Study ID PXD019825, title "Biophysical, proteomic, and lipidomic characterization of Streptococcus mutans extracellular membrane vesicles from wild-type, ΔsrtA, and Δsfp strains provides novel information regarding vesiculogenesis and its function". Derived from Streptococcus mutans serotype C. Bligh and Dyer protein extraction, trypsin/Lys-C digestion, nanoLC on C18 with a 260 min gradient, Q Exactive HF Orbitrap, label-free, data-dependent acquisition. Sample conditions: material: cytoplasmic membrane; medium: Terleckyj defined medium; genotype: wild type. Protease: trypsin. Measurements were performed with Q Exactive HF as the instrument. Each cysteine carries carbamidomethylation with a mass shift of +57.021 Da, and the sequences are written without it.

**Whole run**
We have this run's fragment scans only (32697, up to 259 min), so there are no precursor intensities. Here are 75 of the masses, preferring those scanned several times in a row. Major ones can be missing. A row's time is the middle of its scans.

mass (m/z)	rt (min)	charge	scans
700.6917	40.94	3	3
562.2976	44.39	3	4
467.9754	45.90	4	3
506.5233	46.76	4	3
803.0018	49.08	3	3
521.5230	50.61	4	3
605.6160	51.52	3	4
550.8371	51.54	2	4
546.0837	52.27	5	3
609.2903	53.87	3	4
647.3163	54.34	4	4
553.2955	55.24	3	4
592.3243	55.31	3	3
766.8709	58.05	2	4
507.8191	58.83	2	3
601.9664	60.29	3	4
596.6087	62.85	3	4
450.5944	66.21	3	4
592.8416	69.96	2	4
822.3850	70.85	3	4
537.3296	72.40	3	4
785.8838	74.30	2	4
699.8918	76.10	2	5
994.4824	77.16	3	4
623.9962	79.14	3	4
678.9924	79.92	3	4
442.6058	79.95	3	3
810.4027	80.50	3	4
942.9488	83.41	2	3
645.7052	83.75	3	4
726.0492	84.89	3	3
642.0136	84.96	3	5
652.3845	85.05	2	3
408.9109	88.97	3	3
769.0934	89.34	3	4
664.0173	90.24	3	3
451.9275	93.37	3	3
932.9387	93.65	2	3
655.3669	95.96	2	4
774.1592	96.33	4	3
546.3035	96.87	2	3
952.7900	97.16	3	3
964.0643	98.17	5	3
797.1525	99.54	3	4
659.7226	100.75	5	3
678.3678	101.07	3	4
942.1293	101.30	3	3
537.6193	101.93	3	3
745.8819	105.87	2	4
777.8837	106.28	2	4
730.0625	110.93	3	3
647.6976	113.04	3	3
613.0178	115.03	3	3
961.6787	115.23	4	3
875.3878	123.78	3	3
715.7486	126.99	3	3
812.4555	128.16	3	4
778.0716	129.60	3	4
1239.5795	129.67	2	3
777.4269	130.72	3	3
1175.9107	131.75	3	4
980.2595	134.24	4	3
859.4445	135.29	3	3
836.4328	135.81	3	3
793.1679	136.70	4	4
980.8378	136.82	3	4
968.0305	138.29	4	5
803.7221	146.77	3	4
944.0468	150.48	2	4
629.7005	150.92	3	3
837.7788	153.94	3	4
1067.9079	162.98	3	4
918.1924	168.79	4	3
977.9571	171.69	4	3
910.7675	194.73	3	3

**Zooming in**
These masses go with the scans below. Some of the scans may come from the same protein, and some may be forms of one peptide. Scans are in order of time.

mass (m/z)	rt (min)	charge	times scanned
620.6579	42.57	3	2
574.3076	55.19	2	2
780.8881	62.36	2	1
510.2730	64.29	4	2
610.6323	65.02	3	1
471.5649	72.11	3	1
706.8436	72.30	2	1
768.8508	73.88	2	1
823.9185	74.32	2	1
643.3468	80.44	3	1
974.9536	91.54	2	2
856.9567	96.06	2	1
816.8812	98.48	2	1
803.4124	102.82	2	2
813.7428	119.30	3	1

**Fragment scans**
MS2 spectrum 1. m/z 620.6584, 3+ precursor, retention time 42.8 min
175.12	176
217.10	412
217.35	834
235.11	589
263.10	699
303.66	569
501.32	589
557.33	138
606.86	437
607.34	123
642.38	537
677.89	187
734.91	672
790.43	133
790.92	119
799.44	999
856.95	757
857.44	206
Candidate: FDENAAVIIRDDKTPR (prob. 0.99)
Protein: Large ribosomal subunit protein uL14 (rplN, Q8DS23)
Explained peaks:
y1	175.12
a2	235.11
b2	263.10
y4	501.32
y9++	557.33
y10++	606.86
y11++	642.38
y12++	677.89
y13++	734.91
y14-H2O++	790.43
y14-NH3++	790.92
y14++	799.44
y15++	856.95

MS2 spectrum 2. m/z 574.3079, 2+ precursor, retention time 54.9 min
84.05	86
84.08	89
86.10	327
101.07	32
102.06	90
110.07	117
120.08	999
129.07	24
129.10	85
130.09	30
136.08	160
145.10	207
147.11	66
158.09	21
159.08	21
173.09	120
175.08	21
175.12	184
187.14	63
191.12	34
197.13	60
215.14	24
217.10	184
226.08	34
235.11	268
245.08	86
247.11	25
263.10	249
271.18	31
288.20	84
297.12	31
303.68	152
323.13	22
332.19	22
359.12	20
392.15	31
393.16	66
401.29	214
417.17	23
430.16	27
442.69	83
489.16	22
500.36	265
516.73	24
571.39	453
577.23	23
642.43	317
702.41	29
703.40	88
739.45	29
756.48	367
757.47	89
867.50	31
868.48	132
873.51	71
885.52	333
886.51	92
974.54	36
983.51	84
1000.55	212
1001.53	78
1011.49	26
Candidate: FDENAAVIIR (prob. 0.99)
Protein: Large ribosomal subunit protein uL14 (rplN, Q8DS23)
Explained peaks:
imm. E-H2O	84.05
imm. L/I	86.10
imm. E	102.06
imm. F	120.08
y1-NH3	158.09
y1	175.12
a2	235.11
internal DE	245.08
b2	263.10
y2-NH3	271.18
y2	288.20
b3	392.15
y3	401.29
internal DENA	430.16
b4-NH3	489.16
y4	500.36
y5	571.39
b5	577.23
y6	642.43
y7-NH3	739.45
y7	756.48
y8-H2O	867.50
y8-NH3	868.48
y8	885.52
y9-NH3	983.51
y9	1000.55

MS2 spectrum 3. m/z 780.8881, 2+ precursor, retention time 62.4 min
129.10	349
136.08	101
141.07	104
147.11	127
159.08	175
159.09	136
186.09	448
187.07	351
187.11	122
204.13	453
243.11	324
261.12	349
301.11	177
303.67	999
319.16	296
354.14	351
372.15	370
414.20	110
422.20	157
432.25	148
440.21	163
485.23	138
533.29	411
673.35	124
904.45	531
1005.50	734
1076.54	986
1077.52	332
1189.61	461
Candidate: ADGQLATGWQTIDGK (prob. 0.99)
Protein: Glucan-binding protein A (gbpA, A0A060N4E7)
Explained peaks:
y1-H2O	129.10
y1	147.11
a2	159.08
imm. W	159.09
internal GQ	186.09
b2	187.07
y2-NH3	187.11
y2	204.13
internal DGQ	301.11
y3	319.16
b4-H2O	354.14
b4	372.15
y4	432.25
b5	485.23
y5	533.29
y8	904.45
y9	1005.50
y10	1076.54
y11	1189.61

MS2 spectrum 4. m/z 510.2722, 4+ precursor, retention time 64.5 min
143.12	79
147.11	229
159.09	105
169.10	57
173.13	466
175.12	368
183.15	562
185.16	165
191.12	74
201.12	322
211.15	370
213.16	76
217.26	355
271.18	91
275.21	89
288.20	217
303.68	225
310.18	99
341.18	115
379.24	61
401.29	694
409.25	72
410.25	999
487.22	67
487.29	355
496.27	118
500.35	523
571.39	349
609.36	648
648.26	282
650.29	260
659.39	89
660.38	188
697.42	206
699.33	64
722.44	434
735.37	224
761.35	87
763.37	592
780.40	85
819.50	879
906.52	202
Relative to scan 2, this peptide measures about 890.46 Da heavier. Shared peaks include that scan's y1, y2, y3, y4 and y5.
Candidate: RADGSYIKFDENAAVIIR (prob. 0.90)
Protein: Large ribosomal subunit protein uL14 (rplN, Q8DS23)
Explained peaks:
y1	175.12
y2-NH3	271.18
y2	288.20
y3	401.29
b5	487.22
y4	500.35
y5	571.39
b6	650.29
a7	735.37
b14-NH3++	761.35
b7	763.37

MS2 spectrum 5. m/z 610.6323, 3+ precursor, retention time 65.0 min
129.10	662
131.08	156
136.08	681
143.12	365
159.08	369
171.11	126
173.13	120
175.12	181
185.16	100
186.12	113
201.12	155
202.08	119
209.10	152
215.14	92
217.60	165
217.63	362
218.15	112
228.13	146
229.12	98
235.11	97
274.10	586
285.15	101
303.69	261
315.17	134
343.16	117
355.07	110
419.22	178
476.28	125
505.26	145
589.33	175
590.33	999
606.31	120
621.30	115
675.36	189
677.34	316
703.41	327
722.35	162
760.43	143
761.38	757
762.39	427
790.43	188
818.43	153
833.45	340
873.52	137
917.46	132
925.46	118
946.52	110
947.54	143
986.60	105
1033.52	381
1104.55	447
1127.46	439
Candidate: TGDLMAHATNDINSLTR (prob. 0.99)
Protein: ATP-binding cassette domain-containing protein (IGS65_005305, A0AAX1K0N9)
Explained peaks:
a2	131.08
b2	159.08
y1	175.12
y3-H2O++	186.12
b3	274.10
internal NDI	343.16
y4	476.28
y5	590.33
y11++	621.30
y6	703.41
y13++	722.35
y7	818.43
y9	1033.52
y10	1104.55
b11	1127.46
Likely also present: RFSNIGYSILATEGTAK, charge 3, m/z 609.99; its peaks: y2 218.15, y5 505.26, y6 606.31, b6 675.36, y7 677.34, y8 790.43

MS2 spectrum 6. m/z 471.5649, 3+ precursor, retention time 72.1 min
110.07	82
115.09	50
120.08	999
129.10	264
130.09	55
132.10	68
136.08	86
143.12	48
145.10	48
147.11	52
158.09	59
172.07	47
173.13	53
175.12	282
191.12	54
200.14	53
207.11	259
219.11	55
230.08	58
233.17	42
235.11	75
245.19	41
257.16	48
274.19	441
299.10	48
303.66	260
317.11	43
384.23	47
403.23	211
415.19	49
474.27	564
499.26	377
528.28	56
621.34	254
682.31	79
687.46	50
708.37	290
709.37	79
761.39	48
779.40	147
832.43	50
Candidate: VDNSFAASFAEVR (prob. 0.99)
Protein: VOC domain-containing protein (SMU_1681c, Q8DSS8)
Explained peaks:
imm. F	120.08
y1-NH3	158.09
y1	175.12
internal FA-CO	191.12
internal SF-CO	207.11
internal FA	219.11
internal DN	230.08
internal SF	235.11
y2-NH3	257.16
y2	274.19
internal DNS-H2O	299.10
internal DNS	317.11
y3	403.23
y4	474.27
y9++	499.26
y5	621.34
y6	708.37
y7-H2O	761.39
y7	779.40
y8-H2O	832.43

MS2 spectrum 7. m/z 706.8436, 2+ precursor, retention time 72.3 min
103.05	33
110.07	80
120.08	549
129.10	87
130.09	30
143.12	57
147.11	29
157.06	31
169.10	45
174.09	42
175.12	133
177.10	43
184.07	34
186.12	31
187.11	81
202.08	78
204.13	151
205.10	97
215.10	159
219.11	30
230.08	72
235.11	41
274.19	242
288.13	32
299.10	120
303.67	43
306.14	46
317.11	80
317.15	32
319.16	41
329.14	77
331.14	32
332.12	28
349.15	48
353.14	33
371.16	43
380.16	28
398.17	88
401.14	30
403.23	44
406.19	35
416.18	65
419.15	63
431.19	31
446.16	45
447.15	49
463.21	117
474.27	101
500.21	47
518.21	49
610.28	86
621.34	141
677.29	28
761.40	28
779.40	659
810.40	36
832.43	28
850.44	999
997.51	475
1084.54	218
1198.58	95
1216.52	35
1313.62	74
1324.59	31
Same neutral mass as scan 6, at another charge and at about the same time. Recurring here: that scan's y1, y2, y3, y4, y5 and y7.
Candidate: VDNSFAASFAEVR (prob. 0.99)
Protein: VOC domain-containing protein (SMU_1681c, Q8DSS8)
Explained peaks:
imm. F	120.08
internal NS-CO	174.09
y1	175.12
internal NS-H2O	184.07
a2	187.11
internal NS	202.08
b2	215.10
internal FA	219.11
internal DN	230.08
internal SF	235.11
y2	274.19
internal SFA-H2O	288.13
internal DNS-H2O	299.10
internal SFA	306.14
internal DNS	317.11
b3	329.14
internal NSF-H2O	331.14
internal NSF	349.15
b4-H2O	398.17
y3	403.23
b4	416.18
y4	474.27
y5	621.34
y7-H2O	761.40
y7	779.40
y8-H2O	832.43
y8	850.44
y9	997.51
y10	1084.54
y11	1198.58
y12	1313.62
Likely also present: FGINGSGMHCNMSLFGSDGK, charge 3, m/z 705.97; its peaks: y1 147.11, y2 204.13, b2 205.10, y3 319.16, y4 406.19, y5 463.21, y6 610.28, y8 810.40

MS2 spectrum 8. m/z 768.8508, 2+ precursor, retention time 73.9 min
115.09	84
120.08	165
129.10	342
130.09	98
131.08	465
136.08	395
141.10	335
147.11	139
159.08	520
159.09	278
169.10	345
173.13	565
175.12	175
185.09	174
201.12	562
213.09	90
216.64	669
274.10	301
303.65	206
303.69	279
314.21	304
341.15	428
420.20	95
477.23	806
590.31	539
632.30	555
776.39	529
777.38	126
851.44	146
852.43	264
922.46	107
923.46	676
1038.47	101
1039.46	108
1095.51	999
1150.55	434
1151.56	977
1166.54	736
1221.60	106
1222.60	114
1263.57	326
Candidate: SADPAGDFWLGSGEK (prob. 0.99)
Protein: VOC domain-containing protein (SMU_1681c, Q8DSS8)
Explained peaks:
imm. F	120.08
y1-H2O	129.10
y1-NH3	130.09
a2	131.08
internal PA-CO	141.10
y1	147.11
b2	159.08
imm. W	159.09
internal PA	169.10
internal DP-CO	185.09
internal DP	213.09
b3	274.10
internal DPAG	341.15
y4	420.20
y5	477.23
y6	590.31
y12++	632.30
y7	776.39
y8	923.46
y9	1038.47
y10	1095.51
y11	1166.54

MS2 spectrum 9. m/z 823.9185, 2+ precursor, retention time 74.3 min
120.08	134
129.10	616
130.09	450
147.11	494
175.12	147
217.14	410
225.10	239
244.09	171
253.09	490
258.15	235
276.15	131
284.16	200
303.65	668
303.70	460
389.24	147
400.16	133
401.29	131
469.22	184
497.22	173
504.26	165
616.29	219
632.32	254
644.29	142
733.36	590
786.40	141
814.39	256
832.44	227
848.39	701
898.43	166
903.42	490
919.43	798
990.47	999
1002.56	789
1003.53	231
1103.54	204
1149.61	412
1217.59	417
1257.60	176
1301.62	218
Candidate: MIDHFGITVQDLEK via the M+1 peak (prob. 0.99)
Protein: VOC domain-containing protein (SMU_1681c, Q8DSS8)
Explained peaks:
imm. F	120.08
y1-H2O	129.10
y1-NH3	130.09
y1	147.11
a2	217.14
y2-H2O	258.15
y2	276.15
y3	389.24
internal DHF	400.16
a4	469.22
b4	497.22
y4	504.26
a5	616.29
y5	632.32
b5	644.29
a7	786.40
b7	814.39
y7	832.44
y9	1002.56
y10	1149.61
b11	1257.60

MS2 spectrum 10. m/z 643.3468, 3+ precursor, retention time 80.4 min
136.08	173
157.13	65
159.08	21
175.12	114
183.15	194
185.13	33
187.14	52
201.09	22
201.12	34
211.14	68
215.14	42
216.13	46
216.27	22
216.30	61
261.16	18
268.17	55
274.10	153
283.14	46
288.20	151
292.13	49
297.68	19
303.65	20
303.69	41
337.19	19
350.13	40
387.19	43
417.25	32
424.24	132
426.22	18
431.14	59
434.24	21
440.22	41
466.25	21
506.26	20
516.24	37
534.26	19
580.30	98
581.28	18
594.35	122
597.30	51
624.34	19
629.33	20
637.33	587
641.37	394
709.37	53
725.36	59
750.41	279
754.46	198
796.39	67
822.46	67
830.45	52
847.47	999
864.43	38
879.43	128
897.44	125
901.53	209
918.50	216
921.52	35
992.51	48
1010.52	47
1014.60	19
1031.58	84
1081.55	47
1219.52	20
Candidate: SKAFYQATLAPLGYELR (prob. 0.99)
Protein: VOC domain-containing protein (SMU_1681c, Q8DSS8)
Explained peaks:
imm. Y	136.08
internal LA-CO	157.13
y1	175.12
internal PL-CO	183.15
internal LA	185.13
internal TL-CO	187.14
internal PL	211.14
internal TL	215.14
b2	216.13
internal PLG	268.17
y2	288.20
internal YQ	292.13
internal GYE	350.13
y3	417.25
y7++	424.24
b4	434.24
b8-H2O++	440.22
y4	580.30
b5	597.30
y5	637.33
b6	725.36
y6	750.41
b7	796.39
y7-NH3	830.45
y7	847.47
b8-H2O	879.43
b8	897.44
y8	918.50
b9-H2O	992.51
b9	1010.52
y9	1031.58
b10	1081.55

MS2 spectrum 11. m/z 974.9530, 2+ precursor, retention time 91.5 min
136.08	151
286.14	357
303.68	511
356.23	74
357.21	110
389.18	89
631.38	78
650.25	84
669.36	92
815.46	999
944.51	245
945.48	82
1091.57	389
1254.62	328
Candidate: IDGMDYYFEPSSGIQVK (prob. 0.90)
Protein: Glucan-binding protein A (gbpA, A0A060N4E7)
Explained peaks:
imm. Y	136.08
b3	286.14
y3-H2O	356.23
y3-NH3	357.21
y6	631.38
y8	815.46
y9	944.51
y10	1091.57
y11	1254.62

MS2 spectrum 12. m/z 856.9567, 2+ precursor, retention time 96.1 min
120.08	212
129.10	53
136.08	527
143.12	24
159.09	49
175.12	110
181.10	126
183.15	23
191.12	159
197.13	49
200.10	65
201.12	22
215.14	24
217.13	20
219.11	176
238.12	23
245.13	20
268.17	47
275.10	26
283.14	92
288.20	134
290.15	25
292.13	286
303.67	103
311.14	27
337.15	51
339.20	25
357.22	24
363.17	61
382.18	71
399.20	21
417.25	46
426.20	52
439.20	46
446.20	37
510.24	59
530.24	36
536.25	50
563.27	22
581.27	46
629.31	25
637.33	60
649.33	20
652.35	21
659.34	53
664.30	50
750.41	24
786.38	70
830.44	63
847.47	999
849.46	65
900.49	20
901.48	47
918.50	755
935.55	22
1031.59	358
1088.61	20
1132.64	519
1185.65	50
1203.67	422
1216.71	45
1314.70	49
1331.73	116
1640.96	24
Against scan 10, the neutral mass is about 215.12 Da lighter. The peaks in common include scan 10's y1, y2, y3, y5, y7, y8 and y9. Moved by the same mass: scan 10's b5 to 382.18 (b3 here), b6 to 510.24 (b4 here), b7 to 581.27 (b5 here).
Candidate: AFYQATLAPLGYELR (prob. 0.99)
Protein: VOC domain-containing protein (SMU_1681c, Q8DSS8)
Explained peaks:
imm. F	120.08
imm. Y	136.08
y1	175.12
a2	191.12
internal TL-H2O	197.13
internal QA	200.10
internal TL	215.14
b2	219.11
internal PLG	268.17
internal FY-CO	283.14
y2	288.20
internal YQ	292.13
internal FY	311.14
internal APLG	339.20
internal ATLA	357.22
internal YQA	363.17
b3	382.18
y3	417.25
internal FYQ	439.20
b4	510.24
b5	581.27
y5	637.33
b6-H2O	664.30
y7-NH3	830.44
y7	847.47
y8-H2O	900.49
y8-NH3	901.48
y8	918.50
y9	1031.59
y10	1132.64
y11	1203.67
y12-NH3	1314.70
y12	1331.73

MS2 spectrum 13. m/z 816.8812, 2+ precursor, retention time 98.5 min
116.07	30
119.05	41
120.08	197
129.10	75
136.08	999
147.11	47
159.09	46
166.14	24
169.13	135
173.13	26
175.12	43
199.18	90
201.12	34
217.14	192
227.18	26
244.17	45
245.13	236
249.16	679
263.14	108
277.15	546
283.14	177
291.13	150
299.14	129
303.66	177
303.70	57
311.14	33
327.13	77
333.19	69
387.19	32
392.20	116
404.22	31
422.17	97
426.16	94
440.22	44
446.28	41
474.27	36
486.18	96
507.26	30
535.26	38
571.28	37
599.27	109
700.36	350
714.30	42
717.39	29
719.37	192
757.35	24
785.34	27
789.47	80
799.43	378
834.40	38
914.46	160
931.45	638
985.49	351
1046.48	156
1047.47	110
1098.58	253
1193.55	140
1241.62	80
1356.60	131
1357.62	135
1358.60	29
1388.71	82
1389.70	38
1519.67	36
Candidate: IYYFDPDSGELWK (prob. 0.99)
Protein: Glucan-binding protein A (gbpA, A0A060N4E7)
Explained peaks:
imm. F	120.08
y1-H2O	129.10
imm. Y	136.08
y1	147.11
imm. W	159.09
a2	249.16
b2	277.15
internal YF-CO	283.14
internal YY-CO	299.14
internal YF	311.14
internal YY	327.13
y2	333.19
internal SGEL	387.19
internal YFD	426.16
b3	440.22
y3	446.28
internal PDSGE	486.18
internal PDSGEL	599.27
y6	719.37
y7	834.40
y8	931.45
y9	1046.48
y10	1193.55
y11	1356.60
y12	1519.67

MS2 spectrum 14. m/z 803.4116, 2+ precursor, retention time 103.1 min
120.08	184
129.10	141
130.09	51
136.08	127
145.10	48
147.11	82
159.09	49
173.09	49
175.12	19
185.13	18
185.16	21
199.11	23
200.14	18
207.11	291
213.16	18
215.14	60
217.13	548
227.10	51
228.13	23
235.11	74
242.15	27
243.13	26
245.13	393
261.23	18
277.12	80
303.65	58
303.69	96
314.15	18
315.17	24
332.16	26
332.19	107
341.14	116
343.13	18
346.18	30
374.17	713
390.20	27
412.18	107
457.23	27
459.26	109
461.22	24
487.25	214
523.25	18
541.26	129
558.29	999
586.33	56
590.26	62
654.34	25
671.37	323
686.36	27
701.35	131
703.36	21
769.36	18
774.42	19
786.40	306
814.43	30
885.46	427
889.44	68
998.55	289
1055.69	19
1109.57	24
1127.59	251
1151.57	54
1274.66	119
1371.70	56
Candidate: SFPFEIVDIPENAK (prob. 0.99)
Protein: YbhB/YbcL family Raf kinase inhibitor-like protein (IGS65_002220, A0AAX1K4E0)
Explained peaks:
imm. F	120.08
y1-H2O	129.10
y1-NH3	130.09
y1	147.11
internal IV-CO	185.16
internal PE-CO	199.11
y2-H2O	200.14
a2	207.11
internal IV	213.16
internal EI-CO	215.14
internal FP-CO	217.13
internal PE	227.10
b2	235.11
internal EI	243.13
internal FP	245.13
internal FE	277.12
b3-H2O	314.15
y3-NH3	315.17
b3	332.16
y3	332.19
internal PEN	341.14
internal PFE	374.17
internal FEI	390.20
internal PENA	412.18
internal EIVD	457.23
b4-H2O	461.22
internal PFEI	487.25
y5-NH3	541.26
y5	558.29
internal PFEIV	586.33
b5-H2O	590.26
y6-NH3	654.34
y6	671.37
y12++	686.36
internal PFEIVD	701.35
y7-NH3	769.36
y7	786.40
y8	885.46
y9	998.55
y10-H2O	1109.57
y10	1127.59
y11	1274.66
y12	1371.70

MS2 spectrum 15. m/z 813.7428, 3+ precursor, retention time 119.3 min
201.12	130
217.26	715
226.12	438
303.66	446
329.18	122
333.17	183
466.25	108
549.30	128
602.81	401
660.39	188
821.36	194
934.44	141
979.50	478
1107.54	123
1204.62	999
Candidate: LSQVYDDIVAMPQGFDTIIGEK (prob. 0.90)
Protein: ATP-binding cassette domain-containing protein (IGS65_005305, A0AAX1K0N9)
Explained peaks:
b2	201.12
internal PQ	226.12
b3	329.18
y3	333.17
y11++	602.81
y6	660.39
b7	821.36
b8	934.44
y9	979.50
y10	1107.54
y11	1204.62

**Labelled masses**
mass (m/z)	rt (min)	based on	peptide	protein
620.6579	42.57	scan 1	FDENAAVIIRDDKTPR	rplN
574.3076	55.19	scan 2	FDENAAVIIR	rplN
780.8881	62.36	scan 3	ADGQLATGWQTIDGK	gbpA
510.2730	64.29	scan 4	RADGSYIKFDENAAVIIR	rplN
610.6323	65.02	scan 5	TGDLMAHATNDINSLTR	ATP-binding cassette domain-containing protein (A0AAX1K0N9)
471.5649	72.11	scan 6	VDNSFAASFAEVR	VOC domain-containing protein (Q8DSS8)
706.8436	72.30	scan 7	VDNSFAASFAEVR	VOC domain-containing protein (Q8DSS8)
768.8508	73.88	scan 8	SADPAGDFWLGSGEK	VOC domain-containing protein (Q8DSS8)
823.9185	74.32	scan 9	MIDHFGITVQDLEK via the M+1 peak	VOC domain-containing protein (Q8DSS8)
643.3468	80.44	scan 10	SKAFYQATLAPLGYELR	VOC domain-containing protein (Q8DSS8)
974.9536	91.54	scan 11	IDGMDYYFEPSSGIQVK	gbpA
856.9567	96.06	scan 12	AFYQATLAPLGYELR	VOC domain-containing protein (Q8DSS8)
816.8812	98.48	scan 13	IYYFDPDSGELWK	gbpA
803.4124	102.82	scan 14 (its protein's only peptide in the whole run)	SFPFEIVDIPENAK	YbhB/YbcL family Raf kinase inhibitor-like protein (A0AAX1K4E0) (rests on one peptide)
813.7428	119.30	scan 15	LSQVYDDIVAMPQGFDTIIGEK	ATP-binding cassette domain-containing protein (A0AAX1K0N9)

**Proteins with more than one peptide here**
- Scans 1, 2 and 4: 3 peptides of Large ribosomal subunit protein uL14 (rplN, Q8DS23). These scans cover residues 71-94 of its 122 residues.
- Scans 3, 11 and 13: 3 peptides of Glucan-binding protein A (gbpA, A0A060N4E7). These scans cover residues 175-189, 231-243 and 366-382 of its 564 residues.
- Scans 5 and 15: 2 peptides of ATP-binding cassette domain-containing protein (IGS65_005305, A0AAX1K0N9). These scans cover residues 119-135 and 453-474 of its 587 residues.
- Scans 6, 7, 8, 9, 10 and 12: 5 peptides of VOC domain-containing protein (SMU_1681c, Q8DSS8). These scans cover residues 1-59 of its 124 residues.